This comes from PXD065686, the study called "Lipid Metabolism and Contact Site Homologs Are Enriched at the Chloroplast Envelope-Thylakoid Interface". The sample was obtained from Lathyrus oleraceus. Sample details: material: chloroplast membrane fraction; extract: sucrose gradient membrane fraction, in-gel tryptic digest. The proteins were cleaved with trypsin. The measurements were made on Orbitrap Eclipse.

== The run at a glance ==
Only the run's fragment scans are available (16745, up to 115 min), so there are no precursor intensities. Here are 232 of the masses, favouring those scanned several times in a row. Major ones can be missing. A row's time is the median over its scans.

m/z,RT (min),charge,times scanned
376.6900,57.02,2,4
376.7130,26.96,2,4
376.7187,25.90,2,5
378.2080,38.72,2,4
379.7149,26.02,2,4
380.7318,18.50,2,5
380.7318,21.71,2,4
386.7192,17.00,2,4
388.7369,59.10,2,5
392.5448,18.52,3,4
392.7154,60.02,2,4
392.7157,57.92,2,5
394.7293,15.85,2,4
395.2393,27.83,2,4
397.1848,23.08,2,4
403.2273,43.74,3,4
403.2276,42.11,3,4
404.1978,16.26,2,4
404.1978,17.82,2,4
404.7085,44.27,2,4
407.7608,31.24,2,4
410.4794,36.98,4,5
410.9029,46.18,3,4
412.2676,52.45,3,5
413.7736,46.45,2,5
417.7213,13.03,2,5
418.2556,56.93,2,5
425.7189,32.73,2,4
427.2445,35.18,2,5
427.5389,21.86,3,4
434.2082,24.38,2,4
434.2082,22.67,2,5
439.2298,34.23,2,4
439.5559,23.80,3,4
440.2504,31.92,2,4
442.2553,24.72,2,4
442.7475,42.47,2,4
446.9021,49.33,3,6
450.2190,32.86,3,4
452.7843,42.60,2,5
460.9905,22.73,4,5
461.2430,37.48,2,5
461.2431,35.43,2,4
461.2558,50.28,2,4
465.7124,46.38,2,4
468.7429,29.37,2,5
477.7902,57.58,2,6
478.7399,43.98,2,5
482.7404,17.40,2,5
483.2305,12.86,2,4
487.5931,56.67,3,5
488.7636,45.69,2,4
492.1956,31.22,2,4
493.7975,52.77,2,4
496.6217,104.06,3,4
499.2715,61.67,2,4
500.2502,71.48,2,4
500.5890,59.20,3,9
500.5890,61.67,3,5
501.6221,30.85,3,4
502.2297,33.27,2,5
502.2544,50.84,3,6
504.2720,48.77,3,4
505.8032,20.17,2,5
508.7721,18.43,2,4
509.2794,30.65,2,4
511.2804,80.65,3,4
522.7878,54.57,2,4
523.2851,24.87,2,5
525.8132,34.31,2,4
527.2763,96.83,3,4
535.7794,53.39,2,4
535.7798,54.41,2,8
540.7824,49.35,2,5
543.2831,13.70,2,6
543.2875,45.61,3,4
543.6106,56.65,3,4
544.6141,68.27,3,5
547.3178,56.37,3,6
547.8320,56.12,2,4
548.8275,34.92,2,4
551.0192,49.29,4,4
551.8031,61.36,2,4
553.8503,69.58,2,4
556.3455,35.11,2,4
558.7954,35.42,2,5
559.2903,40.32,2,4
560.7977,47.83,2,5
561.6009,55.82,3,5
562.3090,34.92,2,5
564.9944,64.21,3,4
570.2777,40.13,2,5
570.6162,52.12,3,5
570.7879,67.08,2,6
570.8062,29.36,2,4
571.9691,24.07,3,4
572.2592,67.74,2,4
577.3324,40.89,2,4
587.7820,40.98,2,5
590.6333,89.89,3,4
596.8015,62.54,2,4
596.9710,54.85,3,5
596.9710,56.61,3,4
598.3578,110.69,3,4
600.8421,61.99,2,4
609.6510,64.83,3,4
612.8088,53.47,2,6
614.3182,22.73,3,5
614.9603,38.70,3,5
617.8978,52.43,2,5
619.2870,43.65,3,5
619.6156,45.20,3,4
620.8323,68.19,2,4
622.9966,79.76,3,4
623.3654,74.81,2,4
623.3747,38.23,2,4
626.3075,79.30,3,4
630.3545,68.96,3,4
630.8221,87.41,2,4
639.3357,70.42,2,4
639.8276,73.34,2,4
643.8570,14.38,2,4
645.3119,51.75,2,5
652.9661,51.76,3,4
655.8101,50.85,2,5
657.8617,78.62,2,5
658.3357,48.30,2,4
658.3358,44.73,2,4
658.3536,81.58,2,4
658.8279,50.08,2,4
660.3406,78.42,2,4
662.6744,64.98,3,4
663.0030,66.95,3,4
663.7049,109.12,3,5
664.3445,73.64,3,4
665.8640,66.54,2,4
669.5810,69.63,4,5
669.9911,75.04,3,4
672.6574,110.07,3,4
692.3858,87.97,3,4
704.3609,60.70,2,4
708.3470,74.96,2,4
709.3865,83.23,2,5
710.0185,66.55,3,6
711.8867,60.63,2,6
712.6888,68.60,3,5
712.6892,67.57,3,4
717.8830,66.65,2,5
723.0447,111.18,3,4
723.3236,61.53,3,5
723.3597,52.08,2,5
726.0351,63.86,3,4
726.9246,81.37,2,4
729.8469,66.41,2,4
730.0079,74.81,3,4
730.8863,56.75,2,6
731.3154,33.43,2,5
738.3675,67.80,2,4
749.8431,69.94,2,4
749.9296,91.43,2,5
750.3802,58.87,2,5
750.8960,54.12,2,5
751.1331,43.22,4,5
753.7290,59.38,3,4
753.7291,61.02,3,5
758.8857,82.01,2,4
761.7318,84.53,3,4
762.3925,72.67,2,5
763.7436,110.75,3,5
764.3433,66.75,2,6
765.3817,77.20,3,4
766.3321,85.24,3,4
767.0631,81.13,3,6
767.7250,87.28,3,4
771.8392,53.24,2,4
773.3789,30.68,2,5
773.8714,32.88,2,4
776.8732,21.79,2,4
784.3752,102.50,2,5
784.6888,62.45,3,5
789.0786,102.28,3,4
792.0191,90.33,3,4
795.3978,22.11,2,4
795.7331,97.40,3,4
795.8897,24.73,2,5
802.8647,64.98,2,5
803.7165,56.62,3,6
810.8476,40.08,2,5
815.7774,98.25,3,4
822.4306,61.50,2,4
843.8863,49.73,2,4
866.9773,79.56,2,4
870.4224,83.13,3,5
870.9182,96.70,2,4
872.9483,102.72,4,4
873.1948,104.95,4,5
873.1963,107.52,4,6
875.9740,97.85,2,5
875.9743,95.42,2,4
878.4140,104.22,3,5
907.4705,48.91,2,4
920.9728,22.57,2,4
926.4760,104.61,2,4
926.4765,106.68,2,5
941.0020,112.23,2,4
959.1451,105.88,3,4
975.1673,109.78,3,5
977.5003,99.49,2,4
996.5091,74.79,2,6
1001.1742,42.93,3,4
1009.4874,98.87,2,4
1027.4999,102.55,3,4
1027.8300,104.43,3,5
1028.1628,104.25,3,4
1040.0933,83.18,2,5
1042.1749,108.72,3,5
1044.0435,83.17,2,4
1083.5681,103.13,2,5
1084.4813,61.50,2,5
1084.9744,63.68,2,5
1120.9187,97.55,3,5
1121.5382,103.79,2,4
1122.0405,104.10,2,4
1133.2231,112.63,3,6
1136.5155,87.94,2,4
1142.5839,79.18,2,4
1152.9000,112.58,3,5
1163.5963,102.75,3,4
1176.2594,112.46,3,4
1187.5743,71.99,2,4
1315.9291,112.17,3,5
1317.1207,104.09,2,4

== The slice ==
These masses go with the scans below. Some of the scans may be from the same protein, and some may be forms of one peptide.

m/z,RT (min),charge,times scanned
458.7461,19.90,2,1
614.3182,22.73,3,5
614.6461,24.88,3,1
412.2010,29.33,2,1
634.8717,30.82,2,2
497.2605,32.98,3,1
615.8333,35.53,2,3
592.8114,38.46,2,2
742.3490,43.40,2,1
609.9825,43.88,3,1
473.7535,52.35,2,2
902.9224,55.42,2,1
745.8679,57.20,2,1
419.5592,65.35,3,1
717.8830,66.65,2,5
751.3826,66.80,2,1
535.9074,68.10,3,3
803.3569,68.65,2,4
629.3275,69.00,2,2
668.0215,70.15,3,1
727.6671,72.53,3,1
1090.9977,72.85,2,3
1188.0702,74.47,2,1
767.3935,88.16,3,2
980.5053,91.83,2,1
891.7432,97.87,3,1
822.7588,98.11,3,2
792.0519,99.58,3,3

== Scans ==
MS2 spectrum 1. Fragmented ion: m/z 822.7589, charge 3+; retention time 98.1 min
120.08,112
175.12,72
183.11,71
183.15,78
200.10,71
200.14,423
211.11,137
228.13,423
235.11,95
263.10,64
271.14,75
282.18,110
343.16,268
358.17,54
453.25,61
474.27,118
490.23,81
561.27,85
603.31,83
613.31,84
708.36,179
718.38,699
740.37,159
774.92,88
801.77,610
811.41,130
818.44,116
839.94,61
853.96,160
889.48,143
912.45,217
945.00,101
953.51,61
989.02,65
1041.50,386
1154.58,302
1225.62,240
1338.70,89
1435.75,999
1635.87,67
Leading candidate: NLDFAQAASLPLAIETAHEGLER [confident, 99%]
From: Enoyl reductase (ER) domain-containing protein (KIW84_043701, A0A9D4XEI3)
Marked peaks: y13 at 1435.75, y13^2 at 718.38, a2 at 200.14, b2 at 228.13, y9 at 1041.50, y10 at 1154.58, b3 at 343.16, y11 at 1225.62, y8 at 912.45, y16^2 at 853.96, y6 at 740.37, y17^2 at 889.48, b2-NH3 at 211.11, y7 at 811.41, y4 at 474.27, y15^2 at 818.44, Imm-F at 120.08, int PLA at 282.18, y18-NH3^2 at 945.00, int DF-CO at 235.11, y12 at 1338.70, y14^2 at 774.92, b5 at 561.27, y11^2 at 613.31, y5 at 603.31, b4 at 490.23, int AQA at 271.14, y1 at 175.12, int AQ at 200.10, y15 at 1635.87, y19^2 at 989.02, int DF at 263.10, y18^2 at 953.51, int QAAS at 358.17

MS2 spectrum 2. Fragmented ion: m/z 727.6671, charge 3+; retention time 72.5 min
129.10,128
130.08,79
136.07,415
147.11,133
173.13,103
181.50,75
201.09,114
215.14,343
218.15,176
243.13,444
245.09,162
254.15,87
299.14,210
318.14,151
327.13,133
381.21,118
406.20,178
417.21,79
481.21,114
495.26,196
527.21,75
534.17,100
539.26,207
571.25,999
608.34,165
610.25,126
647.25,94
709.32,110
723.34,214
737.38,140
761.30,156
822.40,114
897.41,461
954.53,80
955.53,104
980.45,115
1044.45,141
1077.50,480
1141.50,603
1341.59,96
Leading candidate: IEYYATVAEPM[+15.9949]C[+57.0215]ELNYAK [confident, 99%]
From: peptidylprolyl isomerase (KIW84_071420, A0A9D4ZT47)
Marked peaks: y9^2 at 571.25, y9 at 1141.50, y9-CH4SO at 1077.50, y7 at 897.41, b2 at 243.13, Imm-Y at 136.07, a2 at 215.14, b6-H2O at 723.34, int YY-CO at 299.14, y9-CH4SO^2 at 539.26, y4 at 495.26, b3 at 406.20, y2 at 218.15, y5 at 608.34, int PM[+15.9949] at 245.09, int PM[+15.9949]C[+57.0215]ELN at 761.30, y8 at 1044.45, y6 at 737.38, int YY at 327.13, y1 at 147.11, y1-H2O at 129.10, y3 at 381.21, y8-CH4SO at 980.45, b7-H2O at 822.40, int AE at 201.09, int EPM[+15.9949]C[+57.0215] at 534.17, y11 at 1341.59, int PM[+15.9949]C[+57.0215]EL at 647.25, y1-NH3 at 130.08, int EYYA at 527.21

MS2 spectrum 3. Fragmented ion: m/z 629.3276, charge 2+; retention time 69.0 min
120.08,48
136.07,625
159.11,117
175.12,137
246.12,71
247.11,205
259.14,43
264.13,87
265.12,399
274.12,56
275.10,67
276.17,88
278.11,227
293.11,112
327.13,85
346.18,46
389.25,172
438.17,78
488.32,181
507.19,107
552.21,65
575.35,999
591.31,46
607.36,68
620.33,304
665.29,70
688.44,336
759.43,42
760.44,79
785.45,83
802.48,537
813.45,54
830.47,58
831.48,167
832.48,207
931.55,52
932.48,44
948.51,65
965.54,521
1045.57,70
Leading candidate: Q[+0.9840]YYNISVLTR [confident, 99%]
From: Oxygen-evolving enhancer protein 2, chloroplastic (PSBP, P16059)
Marked peaks: y5 at 575.35, Imm-Y at 136.07, y7 at 802.48, y8 at 965.54, a2 at 265.12, y6 at 688.44, int YN at 278.11, y4 at 488.32, y3 at 389.25, y1 at 175.12, b2 at 293.11, y2 at 276.17, y7-NH3 at 785.45, b3-H2O at 438.17, b5-H2O at 665.29, b2-H2O at 275.10, b4-H2O at 552.21, y8-NH3 at 948.51, y2-NH3 at 259.14

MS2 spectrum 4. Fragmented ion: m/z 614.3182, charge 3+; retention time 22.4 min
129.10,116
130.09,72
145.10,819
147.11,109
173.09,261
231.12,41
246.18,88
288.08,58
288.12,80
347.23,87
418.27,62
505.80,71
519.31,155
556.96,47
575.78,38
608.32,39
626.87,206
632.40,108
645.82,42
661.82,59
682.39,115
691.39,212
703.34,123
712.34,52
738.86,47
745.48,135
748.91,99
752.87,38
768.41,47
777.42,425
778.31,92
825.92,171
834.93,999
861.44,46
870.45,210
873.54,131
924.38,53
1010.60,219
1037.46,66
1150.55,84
Leading candidate: TADGDEGGKHQLITATVK [confident, 99%]
From: Oxygen-evolving enhancer protein 2, chloroplastic (PSBP, P16059)
Marked peaks: y16^2 at 834.93, a2 at 145.10, y15^2 at 777.42, b2 at 173.09, y9 at 1010.60, y13^2 at 691.39, y17^2 at 870.45, y12^2 at 626.87, y16-H2O^2 at 825.92, y5 at 519.31, y7 at 745.48, y8 at 873.54, b14-H2O^2 at 703.34, y1-H2O at 129.10, y13-H2O^2 at 682.39, y1 at 147.11, y6 at 632.40, y14^2 at 748.91, y2 at 246.18, y3 at 347.23, b3 at 288.12, y1-NH3 at 130.09, y9^2 at 505.80, y4 at 418.27, b13^2 at 661.82, int DGD at 288.08, b14^2 at 712.34, y16^3 at 556.96, y15-H2O^2 at 768.41, b15-H2O^2 at 738.86, y17-H2O^2 at 861.44, parent-H2O^3 at 608.32

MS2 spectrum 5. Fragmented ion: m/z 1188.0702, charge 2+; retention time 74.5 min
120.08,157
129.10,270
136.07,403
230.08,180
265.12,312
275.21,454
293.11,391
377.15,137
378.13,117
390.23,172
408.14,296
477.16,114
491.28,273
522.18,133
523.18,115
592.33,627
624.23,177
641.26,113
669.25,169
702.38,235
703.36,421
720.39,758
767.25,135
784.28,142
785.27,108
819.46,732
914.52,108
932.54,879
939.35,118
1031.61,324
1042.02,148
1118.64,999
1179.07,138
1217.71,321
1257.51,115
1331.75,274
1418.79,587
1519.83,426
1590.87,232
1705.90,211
Leading candidate: YEDNFDATSNVSVLVQTTDKK at M+1 [leaning, 80%]; YEDN[+0.9840]FDATSNVSVLVQTTDKK [doubtful, 5%]
The extra dalton could be deamidation or an isotope peak.
From: Oxygen-evolving enhancer protein 2, chloroplastic (PSBP, P16059)
Marked peaks, taking the likeliest candidate: y10 at 1118.64, y8 at 932.54, y6 at 720.39, y7 at 819.46, y5 at 592.33, y13 at 1418.79, y2 at 275.21, y14 at 1519.83, y6-NH3 at 703.36, Imm-Y at 136.07, b2 at 293.11, y9 at 1031.61, y11 at 1217.71, a2 at 265.12, b3 at 408.14, y12 at 1331.75, y4 at 491.28, y1-H2O at 129.10, y6-H2O at 702.38, y15 at 1590.87, y16 at 1705.90, int DN at 230.08, y3 at 390.23, b5 at 669.25, Imm-F at 120.08, b6 at 784.28, parent-NH3^2 at 1179.07, int DNF at 377.15, b6-NH3 at 767.25, b4 at 522.18, a5 at 641.26, y8-H2O at 914.52

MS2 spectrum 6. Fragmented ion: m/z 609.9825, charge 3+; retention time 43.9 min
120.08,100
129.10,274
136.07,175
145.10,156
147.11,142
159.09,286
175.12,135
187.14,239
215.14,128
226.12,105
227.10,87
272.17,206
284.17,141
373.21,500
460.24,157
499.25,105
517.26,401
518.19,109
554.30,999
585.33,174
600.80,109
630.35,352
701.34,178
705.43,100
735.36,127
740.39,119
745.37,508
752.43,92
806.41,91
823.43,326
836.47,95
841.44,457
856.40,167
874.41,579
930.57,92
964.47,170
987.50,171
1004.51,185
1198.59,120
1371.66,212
Leading candidate: LTNKPN[+0.9840]ATIEDIGSPEK [leaning, 80%]; LTN[+0.9840]KPNATIEDIGSPEK [doubtful, 15%]
Same sequence; the site is what is uncertain.
From: PsbP domain-containing protein 6 (KIW84_032724, A0A9D4XYQ7)
Marked peaks, taking the likeliest candidate: y8 at 874.41, y7 at 745.37, y3 at 373.21, b8 at 841.44, y5 at 517.26, y6 at 630.35, b8-H2O at 823.43, y1-H2O at 129.10, a2 at 187.14, y13 at 1371.66, y9 at 987.50, y8-H2O at 856.40, y4 at 460.24, y1 at 147.11, b2 at 215.14, b11 at 1198.59, b7 at 740.39, y5-H2O at 499.25, int PE at 227.10

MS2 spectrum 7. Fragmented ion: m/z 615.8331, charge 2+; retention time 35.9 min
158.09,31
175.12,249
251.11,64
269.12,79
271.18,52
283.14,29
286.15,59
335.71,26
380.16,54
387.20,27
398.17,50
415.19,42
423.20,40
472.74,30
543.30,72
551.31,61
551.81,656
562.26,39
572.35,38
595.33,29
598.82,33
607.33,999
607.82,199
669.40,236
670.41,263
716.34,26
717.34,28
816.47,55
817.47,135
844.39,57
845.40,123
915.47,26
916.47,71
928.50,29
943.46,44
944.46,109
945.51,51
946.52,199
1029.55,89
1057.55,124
Leading candidate: EREFPGQVLR [confident, 99%]
From: Oxygen-evolving enhancer protein 2, chloroplastic (PSBP, P16059)
Marked peaks: y1 at 175.12, y6 at 669.40, b2-NH3 at 269.12, y9^2 at 551.31, b2 at 286.15, b7 at 844.39, y7 at 816.47, y2-NH3 at 271.18, y8 at 945.51, b3-NH3 at 398.17, b8 at 943.46, b3 at 415.19, b4 at 562.26, y5 at 572.35, y1-NH3 at 158.09, int PGQ at 283.14, a3 at 387.20, a8 at 915.47, b6 at 716.34

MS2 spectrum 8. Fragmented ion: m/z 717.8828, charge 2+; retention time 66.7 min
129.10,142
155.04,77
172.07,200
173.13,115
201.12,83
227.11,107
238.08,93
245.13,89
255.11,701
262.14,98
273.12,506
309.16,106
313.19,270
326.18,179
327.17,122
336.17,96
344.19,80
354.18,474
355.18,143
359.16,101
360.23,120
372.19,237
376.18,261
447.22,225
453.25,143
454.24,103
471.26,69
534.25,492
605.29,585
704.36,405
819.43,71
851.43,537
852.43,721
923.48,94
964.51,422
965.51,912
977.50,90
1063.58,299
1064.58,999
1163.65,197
Leading candidate: GNTVVLFVASANDK [confident, 99%]
From: PsbP domain-containing protein 6 (KIW84_032724, A0A9D4XYQ7)
Marked peaks: b3-H2O at 255.11, y6 at 605.29, y8 at 851.43, b3 at 273.12, y5 at 534.25, b4-H2O at 354.18, y9 at 964.51, y7 at 704.36, y10 at 1063.58, y3 at 376.18, b4 at 372.19, y4 at 447.22, b2 at 172.07, b5-H2O at 453.25, y1-H2O at 129.10, int VLF at 360.23, int TV-CO at 173.13, y3-NH3 at 359.16, y2 at 262.14, a3 at 245.13, int TV at 201.12, a4 at 344.19, b2-NH3 at 155.04, b5 at 471.26

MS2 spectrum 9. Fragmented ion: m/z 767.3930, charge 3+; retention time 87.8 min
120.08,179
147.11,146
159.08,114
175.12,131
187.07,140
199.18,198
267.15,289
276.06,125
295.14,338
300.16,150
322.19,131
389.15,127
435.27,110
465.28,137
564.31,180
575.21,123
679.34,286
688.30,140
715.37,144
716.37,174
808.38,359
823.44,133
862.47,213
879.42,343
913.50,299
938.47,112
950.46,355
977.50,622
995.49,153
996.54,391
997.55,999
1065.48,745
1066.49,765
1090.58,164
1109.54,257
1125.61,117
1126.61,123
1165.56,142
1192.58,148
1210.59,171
Leading candidate: none found
Seems to contain ions of: GEIC[+57.0215]DINGNC[+57.0215]VDAAEDELFR/3 at m/z 766.33, with y1 at 175.12, b2 at 187.07, b3 at 300.16, y2 at 322.19, y3 at 435.27, y4 at 564.31, b5 at 575.21, y5 at 679.34, b6 at 688.30, y6 at 808.38, y7 at 879.42, y8 at 950.46, y9 at 1065.48

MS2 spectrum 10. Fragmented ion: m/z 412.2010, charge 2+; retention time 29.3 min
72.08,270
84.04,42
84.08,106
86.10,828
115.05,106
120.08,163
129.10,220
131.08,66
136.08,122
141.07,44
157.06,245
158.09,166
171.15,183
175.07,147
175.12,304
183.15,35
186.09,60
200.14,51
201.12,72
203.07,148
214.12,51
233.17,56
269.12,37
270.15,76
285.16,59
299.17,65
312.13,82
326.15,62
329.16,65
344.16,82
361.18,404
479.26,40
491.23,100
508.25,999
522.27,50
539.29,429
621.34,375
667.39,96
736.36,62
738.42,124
Leading candidate: SDIFGER [confident, 99%]
From: Ketol-acid reductoisomerase, chloroplastic (PGAAIR, O82043)
Marked peaks: y4 at 508.25, Imm-L/I at 86.10, y3 at 361.18, y5 at 621.34, y1 at 175.12, y1-NH3 at 158.09, Imm-F at 120.08, b2 at 203.07, a2 at 175.07, y4-NH3 at 491.23, y3-NH3 at 344.16, y6 at 736.36, Imm-E-H2O at 84.04

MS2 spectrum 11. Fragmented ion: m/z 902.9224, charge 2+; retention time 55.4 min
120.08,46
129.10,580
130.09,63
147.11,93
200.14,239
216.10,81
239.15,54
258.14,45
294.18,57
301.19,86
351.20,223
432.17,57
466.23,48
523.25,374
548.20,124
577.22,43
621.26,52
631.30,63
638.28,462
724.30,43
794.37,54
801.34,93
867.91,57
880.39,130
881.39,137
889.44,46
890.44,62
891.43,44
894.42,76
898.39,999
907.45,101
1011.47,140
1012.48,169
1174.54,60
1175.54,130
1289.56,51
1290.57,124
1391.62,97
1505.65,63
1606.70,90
Leading candidate: AKTNTDYLPYN[+0.9840]GDGFK [confident, 99%]
From: Oxygen-evolving enhancer protein 2, chloroplastic (PSBP, P16059)
Marked peaks: y8 at 898.39, y1-H2O at 129.10, y6 at 638.28, y5 at 523.25, b2 at 200.14, y3 at 351.20, y9 iso1 at 1012.48, y9 at 1011.47, y8-H2O iso1 at 881.39, y8-H2O at 880.39, int PYN[+0.9840]GD at 548.20, b8 at 907.45, y1 at 147.11, y7 at 801.34, b3 at 301.19, int TN at 216.10, parent-NH3^2 at 894.42, y1-NH3 at 130.09, b6 at 631.30, y10 at 1174.54, y2 at 294.18, int TNTD at 432.17, b7 at 794.37, y11 at 1289.56, y4 at 466.23, Imm-F at 120.08, b8-H2O at 889.44

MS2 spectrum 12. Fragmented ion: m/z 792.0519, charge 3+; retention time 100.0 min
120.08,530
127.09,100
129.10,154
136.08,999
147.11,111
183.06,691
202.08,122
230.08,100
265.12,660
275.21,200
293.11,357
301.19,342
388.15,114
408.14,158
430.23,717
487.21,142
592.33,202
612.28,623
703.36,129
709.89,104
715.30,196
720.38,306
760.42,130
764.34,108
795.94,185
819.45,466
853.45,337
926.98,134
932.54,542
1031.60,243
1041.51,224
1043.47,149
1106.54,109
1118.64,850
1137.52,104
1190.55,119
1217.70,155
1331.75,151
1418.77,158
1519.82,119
Leading candidate: YEDNFDATSNVSVLVQTTDKK [confident, 99%]
From: Oxygen-evolving enhancer protein 2, chloroplastic (PSBP, P16059)
Marked peaks: Imm-Y at 136.08, y10 at 1118.64, int VQTT at 430.23, a2 at 265.12, y8 at 932.54, Imm-F at 120.08, y7 at 819.45, b2 at 293.11, y16^2 at 853.45, y6 at 720.38, y9 at 1031.60, y19^2 at 1041.51, y5 at 592.33, y2 at 275.21, y15^2 at 795.94, b3 at 408.14, y13 at 1418.77, y11 at 1217.70, y1-H2O at 129.10, y12 at 1331.75, y17^2 at 926.98, y14^2 at 760.42, y6-NH3 at 703.36, y14 at 1519.82, y1 at 147.11, y13^2 at 709.89, int DN at 230.08

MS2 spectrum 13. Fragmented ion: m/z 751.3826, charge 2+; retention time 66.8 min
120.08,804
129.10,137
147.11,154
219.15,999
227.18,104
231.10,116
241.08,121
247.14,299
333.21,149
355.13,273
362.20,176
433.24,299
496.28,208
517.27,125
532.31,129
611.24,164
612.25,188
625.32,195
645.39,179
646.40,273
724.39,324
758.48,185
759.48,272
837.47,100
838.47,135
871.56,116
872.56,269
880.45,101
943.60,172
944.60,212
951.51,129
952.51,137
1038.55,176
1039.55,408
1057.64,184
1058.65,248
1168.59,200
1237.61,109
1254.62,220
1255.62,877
Leading candidate: VFSESNIVEYSVK at M+1 [confident, 99%]
From: NTF2-like domain-containing protein (KIW84_064664, A0A9D4WEY6)
Marked peaks: a2 at 219.15, y11 iso1 at 1255.62, Imm-F at 120.08, y9 iso1 at 1039.55, y6 at 724.39, b2 at 247.14, y11 at 1254.62, y4 at 496.28, y5 at 625.32, y9 at 1038.55, y1 at 147.11, y3 at 333.21, y8 iso1 at 952.51, y1-H2O at 129.10, y7 iso1 at 838.47, y8 at 951.51, y7 at 837.47

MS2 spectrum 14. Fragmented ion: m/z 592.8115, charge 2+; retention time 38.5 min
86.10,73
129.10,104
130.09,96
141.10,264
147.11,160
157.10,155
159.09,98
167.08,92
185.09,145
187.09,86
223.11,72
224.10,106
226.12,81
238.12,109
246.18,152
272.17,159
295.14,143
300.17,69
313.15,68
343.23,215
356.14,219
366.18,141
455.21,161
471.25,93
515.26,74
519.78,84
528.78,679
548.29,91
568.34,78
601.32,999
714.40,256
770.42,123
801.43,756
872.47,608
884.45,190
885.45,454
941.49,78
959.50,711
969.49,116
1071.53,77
Leading candidate: AGPSASLPEEVK [confident, 99%]
From: Uncharacterized protein (KIW84_065625, A0A9D4WG32)
Marked peaks: y5 at 601.32, y7 at 801.43, y9 at 959.50, y10^2 at 528.78, y8 at 872.47, y6 at 714.40, int PEE at 356.14, int PEEV at 455.21, y1 at 147.11, int PS-CO at 157.10, y2 at 246.18, int PS at 185.09, b4-H2O at 295.14, b5-H2O at 366.18, y1-H2O at 129.10, y1-NH3 at 130.09, y9-H2O^2 at 471.25, int PS-H2O at 167.08, y11-H2O^2 at 548.29, y10-H2O^2 at 519.78, b3 at 226.12, y9-H2O at 941.49, Imm-L/I at 86.10, b4 at 313.15

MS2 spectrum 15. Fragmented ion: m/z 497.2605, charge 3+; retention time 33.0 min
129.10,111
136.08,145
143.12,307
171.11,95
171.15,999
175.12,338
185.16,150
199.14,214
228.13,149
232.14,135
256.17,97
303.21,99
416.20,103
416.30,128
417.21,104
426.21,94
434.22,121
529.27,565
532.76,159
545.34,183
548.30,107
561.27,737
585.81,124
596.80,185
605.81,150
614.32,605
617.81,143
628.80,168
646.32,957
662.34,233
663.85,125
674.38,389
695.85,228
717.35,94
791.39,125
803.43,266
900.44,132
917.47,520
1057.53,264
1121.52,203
Leading candidate: VVGLGM[+15.9949]NEEELKR [confident, 99%]
From: Methyltransferase type 11 domain-containing protein (KIW84_011273, A0A9D5BEE6)
Marked peaks: a2 at 171.15, y11^2 at 646.32, y9^2 at 561.27, y11-CH4SO^2 at 614.32, y9-CH4SO^2 at 529.27, y7 at 917.47, y5 at 674.38, y1 at 175.12, int GL-CO at 143.12, y6 at 803.43, y9-CH4SO at 1057.53, y12^2 at 695.85, b2 at 199.14, y9 at 1121.52, y4 at 545.34, y8^2 at 532.76, int GLG at 228.13, y10^2 at 617.81, y7-NH3 at 900.44, y3 at 416.30, y12-CH4SO^2 at 663.85, y10-CH4SO^2 at 585.81, y2 at 303.21, b3 at 256.17, int GL at 171.11

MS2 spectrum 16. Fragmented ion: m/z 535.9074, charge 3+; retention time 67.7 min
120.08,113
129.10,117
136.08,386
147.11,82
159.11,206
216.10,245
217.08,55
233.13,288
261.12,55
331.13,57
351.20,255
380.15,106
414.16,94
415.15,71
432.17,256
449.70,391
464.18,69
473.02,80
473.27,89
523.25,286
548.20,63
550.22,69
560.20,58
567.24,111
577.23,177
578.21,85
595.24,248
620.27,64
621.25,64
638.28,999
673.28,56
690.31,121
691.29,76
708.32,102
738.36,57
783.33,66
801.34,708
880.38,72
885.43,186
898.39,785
Against scan 11, this peptide measures about 199.13 Da lighter. Shared peaks include scan 11's y1, y3, y5, y6, y7 and y8. Moved by the same mass: scan 11's b6 to 432.17 (b4 here), b7 to 595.24 (b5 here), b8 to 708.32 (b6 here).
Leading candidate: TNTDYLPYN[+0.9840]GDGFK [confident, 99%]
From: Oxygen-evolving enhancer protein 2, chloroplastic (PSBP, P16059)
Marked peaks: y6 at 638.28, y8 at 898.39, y7 at 801.34, y8^2 at 449.70, Imm-Y at 136.08, int PY-CO at 233.13, y5 at 523.25, b4 at 432.17, y3 at 351.20, b5 at 595.24, b2 at 216.10, b5-H2O at 577.23, b6-H2O at 690.31, y1-H2O at 129.10, Imm-F at 120.08, a5 at 567.24, int TDY at 380.15, b6 at 708.32, b4-H2O at 414.16, b5-NH3 at 578.21, y1 at 147.11, b6-NH3 at 691.29, y8-H2O at 880.38, b4-NH3 at 415.15, y7-H2O at 783.33, y6-NH3 at 621.25, y6-H2O at 620.27, int PYN[+0.9840]GD at 548.20, int NTD at 331.13, int PY at 261.12, int TD at 217.08

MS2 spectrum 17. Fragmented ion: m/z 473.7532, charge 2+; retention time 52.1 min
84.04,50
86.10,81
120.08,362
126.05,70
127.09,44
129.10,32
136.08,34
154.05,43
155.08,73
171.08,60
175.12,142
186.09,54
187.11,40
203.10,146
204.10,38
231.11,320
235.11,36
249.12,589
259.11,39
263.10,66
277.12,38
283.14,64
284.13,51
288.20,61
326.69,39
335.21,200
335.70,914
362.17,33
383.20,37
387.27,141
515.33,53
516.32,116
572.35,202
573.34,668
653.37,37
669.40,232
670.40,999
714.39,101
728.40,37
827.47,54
Leading candidate: EFPGQ[+0.9840]VLR [fairly confident, 95%]
From: Oxygen-evolving enhancer protein 2, chloroplastic (PSBP, P16059)
Marked peaks: y6 at 670.40, y6^2 at 335.70, y5 at 573.34, a2 at 249.12, Imm-F at 120.08, y1 at 175.12, y3 at 387.27, y4 at 516.32, Imm-L/I at 86.10, int PG at 155.08, y2 at 288.20, int PGQ[+0.9840] at 284.13, Imm-E-H2O at 84.04, int PG-CO at 127.09, b2-H2O at 259.11, b2 at 277.12, y6-NH3 at 653.37, int PGQ[+0.9840]V at 383.20

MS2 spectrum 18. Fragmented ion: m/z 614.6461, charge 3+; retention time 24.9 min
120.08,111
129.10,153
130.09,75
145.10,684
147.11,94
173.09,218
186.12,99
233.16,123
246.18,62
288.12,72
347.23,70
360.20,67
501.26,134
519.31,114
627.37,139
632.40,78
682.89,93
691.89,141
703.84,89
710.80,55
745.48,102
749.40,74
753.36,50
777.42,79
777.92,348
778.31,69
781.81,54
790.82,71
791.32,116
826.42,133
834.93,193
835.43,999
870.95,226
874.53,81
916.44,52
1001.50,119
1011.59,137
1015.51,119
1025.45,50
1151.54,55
Compared with scan 4, this peptide measures about 0.98 Da heavier. The peaks in common include that scan's b2, b3, y1, y2, y3, y5, y6 and y7. Moved by the same mass, divided by the ion's charge: scan 4's y8 to 874.53, y9 to 1011.59, y12^2 to 627.37, y13^2 to 691.89, y14^2 to 749.40.
Leading candidate: TADGDEGGKHQ[+0.9840]LITATVK [confident, 99%]
From: Oxygen-evolving enhancer protein 2, chloroplastic (PSBP, P16059)
Marked peaks: y16^2 at 835.43, a2 at 145.10, y15^2 at 777.92, y17^2 at 870.95, b2 at 173.09, y1-H2O at 129.10, y13^2 at 691.89, y12^2 at 627.37, y9 at 1011.59, y16-H2O^2 at 826.42, y5 at 519.31, y7 at 745.48, int GK at 186.12, y1 at 147.11, y13-H2O^2 at 682.89, b14-H2O^2 at 703.84, y8 at 874.53, y6 at 632.40, y1-NH3 at 130.09, y14^2 at 749.40, b3 at 288.12, y3 at 347.23, y2 at 246.18

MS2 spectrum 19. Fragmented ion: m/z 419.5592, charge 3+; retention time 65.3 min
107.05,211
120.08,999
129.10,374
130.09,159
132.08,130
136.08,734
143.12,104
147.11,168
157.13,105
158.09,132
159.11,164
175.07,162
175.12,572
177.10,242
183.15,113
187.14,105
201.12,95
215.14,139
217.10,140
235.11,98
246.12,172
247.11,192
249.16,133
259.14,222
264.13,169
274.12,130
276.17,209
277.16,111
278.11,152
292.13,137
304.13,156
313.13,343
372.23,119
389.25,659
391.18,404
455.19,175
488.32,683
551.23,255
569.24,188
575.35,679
Against scan 3, this peptide measures about 0.98 Da lighter. The peaks in common include that scan's y1, y2, y3, y4 and y5. Shifted by that mass: that scan's b2 to 292.13.
Leading candidate: QYYNISVLTR [confident, 99%]
From: Oxygen-evolving enhancer protein 2, chloroplastic (PSBP, P16059)
Marked peaks: Imm-Y at 136.08, y4 at 488.32, y5 at 575.35, y3 at 389.25, y1 at 175.12, b4-H2O at 551.23, y2-NH3 at 259.14, y2 at 276.17, b4 at 569.24, b3 at 455.19, a2 at 264.13, int YN at 278.11, int LT at 215.14, b2 at 292.13, y1-NH3 at 158.09, b2-H2O at 274.12, y3-NH3 at 372.23, int LT-CO at 187.14, int IS at 201.12

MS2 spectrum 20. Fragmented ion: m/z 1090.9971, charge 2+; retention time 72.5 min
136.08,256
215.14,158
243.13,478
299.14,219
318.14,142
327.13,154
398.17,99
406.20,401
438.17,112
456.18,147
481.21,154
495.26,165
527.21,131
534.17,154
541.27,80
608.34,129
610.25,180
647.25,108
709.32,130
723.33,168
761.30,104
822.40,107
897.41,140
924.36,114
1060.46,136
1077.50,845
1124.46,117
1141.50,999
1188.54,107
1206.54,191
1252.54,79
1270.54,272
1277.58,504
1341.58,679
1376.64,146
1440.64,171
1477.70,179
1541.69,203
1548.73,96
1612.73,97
Same neutral mass as scan 2, at another charge and at about the same time. The peaks in common include that scan's b2, b3, y4, y5, y7, y9 and y11.
Leading candidate: IEYYATVAEPM[+15.9949]C[+57.0215]ELNYAK [confident, 99%]
From: peptidylprolyl isomerase (KIW84_071420, A0A9D4ZT47)
Marked peaks: y9 at 1141.50, y9-CH4SO at 1077.50, y11 at 1341.58, y11-CH4SO at 1277.58, b2 at 243.13, b3 at 406.20, y10 at 1270.54, Imm-Y at 136.08, int YY-CO at 299.14, y13 at 1541.69, y10-CH4SO at 1206.54, y13-CH4SO at 1477.70, y12 at 1440.64, b6-H2O at 723.33, y4 at 495.26, a2 at 215.14, int YY at 327.13, int EPM[+15.9949]C[+57.0215] at 534.17, int EYY at 456.18, y12-CH4SO at 1376.64, y7 at 897.41, int EYYA at 527.21, y5 at 608.34, int EYY-H2O at 438.17, int PM[+15.9949]C[+57.0215]EL at 647.25, b7-H2O at 822.40, int PM[+15.9949]C[+57.0215]ELN at 761.30, int YYA at 398.17, y14 at 1612.73, y14-CH4SO at 1548.73, y10-H2O at 1252.54

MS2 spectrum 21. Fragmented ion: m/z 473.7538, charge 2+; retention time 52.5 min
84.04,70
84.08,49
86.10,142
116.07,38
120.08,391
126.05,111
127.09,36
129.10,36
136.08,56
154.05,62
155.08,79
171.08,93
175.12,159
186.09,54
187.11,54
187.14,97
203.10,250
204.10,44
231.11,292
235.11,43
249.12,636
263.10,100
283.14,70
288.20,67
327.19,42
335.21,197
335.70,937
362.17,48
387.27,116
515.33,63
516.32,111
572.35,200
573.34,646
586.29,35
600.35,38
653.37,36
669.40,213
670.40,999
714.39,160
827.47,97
Same precursor as scan 17 and at about the same time. Recurring here: scan 17's y1, y2, y3, y4, y5, y6 and y6^2.
Leading candidate: EFPGQ[+0.9840]VLR [confident, 98%]
From: Oxygen-evolving enhancer protein 2, chloroplastic (PSBP, P16059)
Marked peaks: y6 at 670.40, y6^2 at 335.70, y5 at 573.34, a2 at 249.12, Imm-F at 120.08, y1 at 175.12, Imm-L/I at 86.10, y3 at 387.27, y4 at 516.32, Imm-E-H2O at 84.04, y2 at 288.20, y6-NH3 at 653.37

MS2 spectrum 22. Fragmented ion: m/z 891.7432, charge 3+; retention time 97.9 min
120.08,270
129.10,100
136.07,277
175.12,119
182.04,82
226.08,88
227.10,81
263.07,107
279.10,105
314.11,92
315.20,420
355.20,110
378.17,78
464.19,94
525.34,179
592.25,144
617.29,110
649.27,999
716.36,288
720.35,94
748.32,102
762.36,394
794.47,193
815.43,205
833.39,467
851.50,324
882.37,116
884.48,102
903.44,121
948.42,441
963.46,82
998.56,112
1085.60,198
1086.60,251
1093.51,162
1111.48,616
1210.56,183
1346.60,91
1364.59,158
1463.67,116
Leading candidate: ENFEDLPEKFDVVYDAIGQC[+57.0215]ER [confident, 99%]
From: Enoyl reductase (ER) domain-containing protein (KIW84_043701, A0A9D4XEI3)
Marked peaks: y5 at 649.27, y9 at 1111.48, y7 at 833.39, y8 at 948.42, y6 at 762.36, int PEKFDV at 716.36, Imm-Y at 136.07, Imm-F at 120.08, y10 at 1210.56, b11 at 1364.59, y4 at 592.25, y1 at 175.12, b12 at 1463.67, int PEK at 355.20, int PEKFD at 617.29, int YD at 279.10, b6 at 748.32, y3 at 464.19, b11-H2O at 1346.60, b2-H2O at 226.08, y16^2 at 963.46, int PE at 227.10, int VYD at 378.17

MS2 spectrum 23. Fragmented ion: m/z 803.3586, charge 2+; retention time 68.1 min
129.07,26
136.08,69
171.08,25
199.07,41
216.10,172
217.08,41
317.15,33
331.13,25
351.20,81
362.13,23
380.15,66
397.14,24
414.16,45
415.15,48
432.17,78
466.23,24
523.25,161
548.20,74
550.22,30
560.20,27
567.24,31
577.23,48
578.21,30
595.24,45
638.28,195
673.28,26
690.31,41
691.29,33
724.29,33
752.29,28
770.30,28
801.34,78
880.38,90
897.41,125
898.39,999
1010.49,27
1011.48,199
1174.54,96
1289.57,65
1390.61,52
The same neutral mass as scan 16, in a different charge state and at about the same time. The peaks in common include that scan's b2, b4, b5, y3, y5, y6, y7 and y8.
Leading candidate: TNTDYLPYN[+0.9840]GDGFK [confident, 99%]
From: Oxygen-evolving enhancer protein 2, chloroplastic (PSBP, P16059)
Marked peaks: y8 at 898.39, y9 at 1011.48, y6 at 638.28, b2 at 216.10, y5 at 523.25, y10 at 1174.54, y8-H2O at 880.38, y3 at 351.20, b4 at 432.17, y7 at 801.34, int PYN[+0.9840]GD at 548.20, Imm-Y at 136.08, int TDY at 380.15, y11 at 1289.57, y12 at 1390.61, b5-H2O at 577.23, b4-NH3 at 415.15, b5 at 595.24, b4-H2O at 414.16, int TD at 217.08, b2-NH3 at 199.07, b6-H2O at 690.31, b6-NH3 at 691.29, b3 at 317.15, a5 at 567.24, b5-NH3 at 578.21, int NTD at 331.13, y4 at 466.23, int TDY-H2O at 362.13

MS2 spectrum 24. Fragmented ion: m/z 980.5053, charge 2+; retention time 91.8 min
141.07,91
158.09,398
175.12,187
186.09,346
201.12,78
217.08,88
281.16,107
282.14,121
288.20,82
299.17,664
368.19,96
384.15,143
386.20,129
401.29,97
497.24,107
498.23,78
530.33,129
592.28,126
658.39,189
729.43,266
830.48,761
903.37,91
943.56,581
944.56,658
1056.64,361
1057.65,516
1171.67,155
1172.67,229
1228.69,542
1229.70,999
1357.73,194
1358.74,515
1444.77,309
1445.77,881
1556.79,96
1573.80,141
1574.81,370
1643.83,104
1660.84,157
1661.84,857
Leading candidate: unknown

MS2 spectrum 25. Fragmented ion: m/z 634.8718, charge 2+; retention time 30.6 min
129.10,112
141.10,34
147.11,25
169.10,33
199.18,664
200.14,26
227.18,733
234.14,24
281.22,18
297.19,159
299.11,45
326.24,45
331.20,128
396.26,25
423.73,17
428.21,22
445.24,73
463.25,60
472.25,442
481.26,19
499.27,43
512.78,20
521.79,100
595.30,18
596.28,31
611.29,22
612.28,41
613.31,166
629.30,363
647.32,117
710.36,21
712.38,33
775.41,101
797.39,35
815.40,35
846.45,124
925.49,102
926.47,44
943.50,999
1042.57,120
Leading candidate: LLVPAKW[+15.9949]NPSK [fairly confident, 90%]
From: Oxygen-evolving enhancer protein 2, chloroplastic (PSBP, P16059)
Marked peaks: y8 at 943.50, b2 at 227.18, a2 at 199.18, y8^2 at 472.25, y5-H2O at 629.30, int PAKW[+15.9949]N at 613.31, int PAK at 297.19, y3 at 331.20, y7 at 846.45, y9 at 1042.57, y5 at 647.32, y1-H2O at 129.10, y8-H2O at 925.49, y6 at 775.41, y9^2 at 521.79, y4 at 445.24, y8-H2O^2 at 463.25, b3 at 326.24, y8-NH3 at 926.47, int PAKW[+15.9949] at 499.27, int PA-CO at 141.10, int PA at 169.10, int AK at 200.14, y1 at 147.11, int VPAK at 396.26, y2 at 234.14, int PAKW[+15.9949]NP at 710.36, y9-H2O^2 at 512.78, y7^2 at 423.73

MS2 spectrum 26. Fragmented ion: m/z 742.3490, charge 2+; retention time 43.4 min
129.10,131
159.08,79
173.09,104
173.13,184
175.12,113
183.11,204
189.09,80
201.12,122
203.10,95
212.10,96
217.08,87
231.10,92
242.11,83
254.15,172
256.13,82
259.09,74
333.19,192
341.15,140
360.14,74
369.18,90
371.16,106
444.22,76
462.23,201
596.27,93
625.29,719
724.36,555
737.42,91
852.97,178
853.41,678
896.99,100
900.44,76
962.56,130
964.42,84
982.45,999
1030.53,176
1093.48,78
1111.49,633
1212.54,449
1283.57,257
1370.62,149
Leading candidate: LSATEEEVYEASR [confident, 99%]
From: ABC transporter B member 25 (KIW84_021583, A0A9D4Y885)
Marked peaks: y8 at 982.45, y5 at 625.29, y7 at 853.41, y9 at 1111.49, y6 at 724.36, y10 at 1212.54, y11 at 1283.57, b2-H2O at 183.11, y4 at 462.23, y3 at 333.19, a2 at 173.13, b3-H2O at 254.15, y12 at 1370.62, b2 at 201.12, y1 at 175.12, int AT at 173.09, int TE-CO at 203.10, int TE at 231.10, int SA at 159.08, y9-H2O at 1093.48, y4-H2O at 444.22, int EE at 259.09, int TEE at 360.14

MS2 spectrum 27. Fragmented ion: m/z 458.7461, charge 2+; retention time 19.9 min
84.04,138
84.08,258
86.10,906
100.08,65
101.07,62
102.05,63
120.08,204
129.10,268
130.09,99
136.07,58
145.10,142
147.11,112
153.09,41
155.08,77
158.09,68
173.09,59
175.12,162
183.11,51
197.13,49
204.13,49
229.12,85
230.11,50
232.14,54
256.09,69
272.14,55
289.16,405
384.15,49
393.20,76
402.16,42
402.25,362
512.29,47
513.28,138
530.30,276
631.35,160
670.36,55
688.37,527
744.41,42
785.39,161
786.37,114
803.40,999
Leading candidate: LNASEGVAR [fairly confident, 90%]
From: a variant or close relative of Heat shock 70 kDa protein 16 (KIW84_054973, A0A9D4WX15)
Marked peaks: y8 at 803.40, Imm-L/I at 86.10, y4 at 402.25, y1 at 175.12, y8-H2O at 785.39, y5-H2O at 513.28, Imm-E-H2O at 84.04, y8-NH3 at 786.37, y8-H2O^2 at 393.20, y1-NH3 at 158.09, Imm-E at 102.05, int NASE at 402.16

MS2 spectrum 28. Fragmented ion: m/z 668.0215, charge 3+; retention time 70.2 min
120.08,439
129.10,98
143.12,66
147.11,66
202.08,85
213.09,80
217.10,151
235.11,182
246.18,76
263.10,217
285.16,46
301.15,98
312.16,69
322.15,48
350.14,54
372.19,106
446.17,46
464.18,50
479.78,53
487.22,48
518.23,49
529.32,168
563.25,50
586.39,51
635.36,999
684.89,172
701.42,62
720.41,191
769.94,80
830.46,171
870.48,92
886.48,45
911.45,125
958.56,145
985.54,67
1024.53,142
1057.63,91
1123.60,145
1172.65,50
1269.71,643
Leading candidate: FDSNVAVPDVKEDQVLVK [confident, 99%]
From: Enoyl reductase (ER) domain-containing protein (KIW84_043701, A0A9D4XEI3)
Marked peaks: y11^2 at 635.36, y11 at 1269.71, Imm-F at 120.08, b2 at 263.10, y13^2 at 720.41, a2 at 235.11, y12^2 at 684.89, y7 at 830.46, y9^2 at 529.32, y8 at 958.56, int SNVA at 372.19, y1-H2O at 129.10, int SNV at 301.15, y16^2 at 870.48, y9 at 1057.63, int SN at 202.08, y14^2 at 769.94, int PD at 213.09, y2 at 246.18, int VPD at 312.16, y1 at 147.11, y6 at 701.42, y8^2 at 479.78, y5 at 586.39, b5 at 563.25, y10 at 1172.65, b4 at 464.18, int NVA at 285.16, b4-H2O at 446.17

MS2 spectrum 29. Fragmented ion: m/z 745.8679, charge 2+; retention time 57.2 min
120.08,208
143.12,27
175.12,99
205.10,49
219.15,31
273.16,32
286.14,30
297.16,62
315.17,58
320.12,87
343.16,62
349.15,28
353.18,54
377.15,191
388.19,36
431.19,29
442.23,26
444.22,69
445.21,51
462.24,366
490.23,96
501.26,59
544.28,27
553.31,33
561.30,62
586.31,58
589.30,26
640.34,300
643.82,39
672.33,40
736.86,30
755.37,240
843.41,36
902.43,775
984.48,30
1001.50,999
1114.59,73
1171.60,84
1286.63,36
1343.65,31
Leading candidate: FGDGIVFDSSYKR [confident, 99%]
From: peptidylprolyl isomerase (KIW84_071420, A0A9D4ZT47)
Marked peaks: y8 at 1001.50, y7 at 902.43, a5 at 462.24, y5 at 640.34, y6 at 755.37, Imm-F at 120.08, b4 at 377.15, y1 at 175.12, b5 at 490.23, b3 at 320.12, y10 at 1171.60, y9 at 1114.59, a6 at 561.30, int GDGI at 343.16, y8^2 at 501.26, y10^2 at 586.31, b2 at 205.10, y12^2 at 672.33, y11^2 at 643.82, y11 at 1286.63, y4 at 553.31, y12 at 1343.65, y8-NH3 at 984.48, int DGI at 286.14, parent-H2O^2 at 736.86, a4 at 349.15, b6 at 589.30

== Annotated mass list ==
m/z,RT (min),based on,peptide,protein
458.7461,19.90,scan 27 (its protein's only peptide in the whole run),LNASEGVAR,a variant or close relative of Heat shock 70 kDa protein 16 (A0A9D4WX15) (rests on one peptide)
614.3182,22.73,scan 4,TADGDEGGKHQLITATVK,PSBP
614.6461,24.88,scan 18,TADGDEGGKHQ[+0.9840]LITATVK,PSBP
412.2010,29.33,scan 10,SDIFGER,PGAAIR
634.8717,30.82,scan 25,LLVPAKW[+15.9949]NPSK,PSBP
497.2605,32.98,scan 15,VVGLGM[+15.9949]NEEELKR,Methyltransferase type 11 domain-containing protein (A0A9D5BEE6)
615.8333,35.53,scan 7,EREFPGQVLR,PSBP
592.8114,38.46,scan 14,AGPSASLPEEVK,Uncharacterized protein (A0A9D4WG32)
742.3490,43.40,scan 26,LSATEEEVYEASR,ABC transporter B member 25 (A0A9D4Y885)
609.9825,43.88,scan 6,LTNKPN[+0.9840]ATIEDIGSPEK (site uncertain),PsbP domain-containing protein 6 (A0A9D4XYQ7)
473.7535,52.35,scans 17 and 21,EFPGQ[+0.9840]VLR,PSBP
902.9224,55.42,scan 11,AKTNTDYLPYN[+0.9840]GDGFK,PSBP
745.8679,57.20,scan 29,FGDGIVFDSSYKR,peptidylprolyl isomerase (A0A9D4ZT47)
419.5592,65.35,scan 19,QYYNISVLTR,PSBP
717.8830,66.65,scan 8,GNTVVLFVASANDK,PsbP domain-containing protein 6 (A0A9D4XYQ7)
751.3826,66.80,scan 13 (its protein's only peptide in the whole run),VFSESNIVEYSVK at M+1,NTF2-like domain-containing protein (A0A9D4WEY6) (rests on one peptide)
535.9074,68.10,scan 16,TNTDYLPYN[+0.9840]GDGFK,PSBP
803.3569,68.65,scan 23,TNTDYLPYN[+0.9840]GDGFK,PSBP
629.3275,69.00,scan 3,Q[+0.9840]YYNISVLTR,PSBP
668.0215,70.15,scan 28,FDSNVAVPDVKEDQVLVK,Enoyl reductase (ER) domain-containing protein (A0A9D4XEI3)
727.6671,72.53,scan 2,IEYYATVAEPM[+15.9949]C[+57.0215]ELNYAK,peptidylprolyl isomerase (A0A9D4ZT47)
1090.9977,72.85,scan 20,IEYYATVAEPM[+15.9949]C[+57.0215]ELNYAK,peptidylprolyl isomerase (A0A9D4ZT47)
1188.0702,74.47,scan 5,YEDNFDATSNVSVLVQTTDKK at M+1 (uncertain),PSBP
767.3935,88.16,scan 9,not assigned,-
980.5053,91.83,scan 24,not assigned,-
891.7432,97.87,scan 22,ENFEDLPEKFDVVYDAIGQC[+57.0215]ER,Enoyl reductase (ER) domain-containing protein (A0A9D4XEI3)
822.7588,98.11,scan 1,NLDFAQAASLPLAIETAHEGLER,Enoyl reductase (ER) domain-containing protein (A0A9D4XEI3)
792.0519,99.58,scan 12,YEDNFDATSNVSVLVQTTDKK,PSBP

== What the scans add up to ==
- Scans 1, 22 and 28: 3 peptides of Enoyl reductase (ER) domain-containing protein (KIW84_043701, A0A9D4XEI3). These scans cover residues 96-113, 201-223 and 284-305 of its 388 residues.
- Scans 2, 20 and 29: 2 peptides of peptidylprolyl isomerase (KIW84_071420, A0A9D4ZT47). These scans cover residues 72-89 and 119-131 of its 215 residues.
- Scans 3, 4, 5, 7, 11, 12, 16, 17, 18, 19, 21, 23 and 25: 8 peptides of Oxygen-evolving enhancer protein 2, chloroplastic (PSBP, P16059). These scans cover residues 85-142 and 198-225 of its 259 residues.
- Scans 6 and 8: 2 peptides of PsbP domain-containing protein 6 (KIW84_032724, A0A9D4XYQ7). These scans cover residues 161-177 and 233-246 of its 264 residues.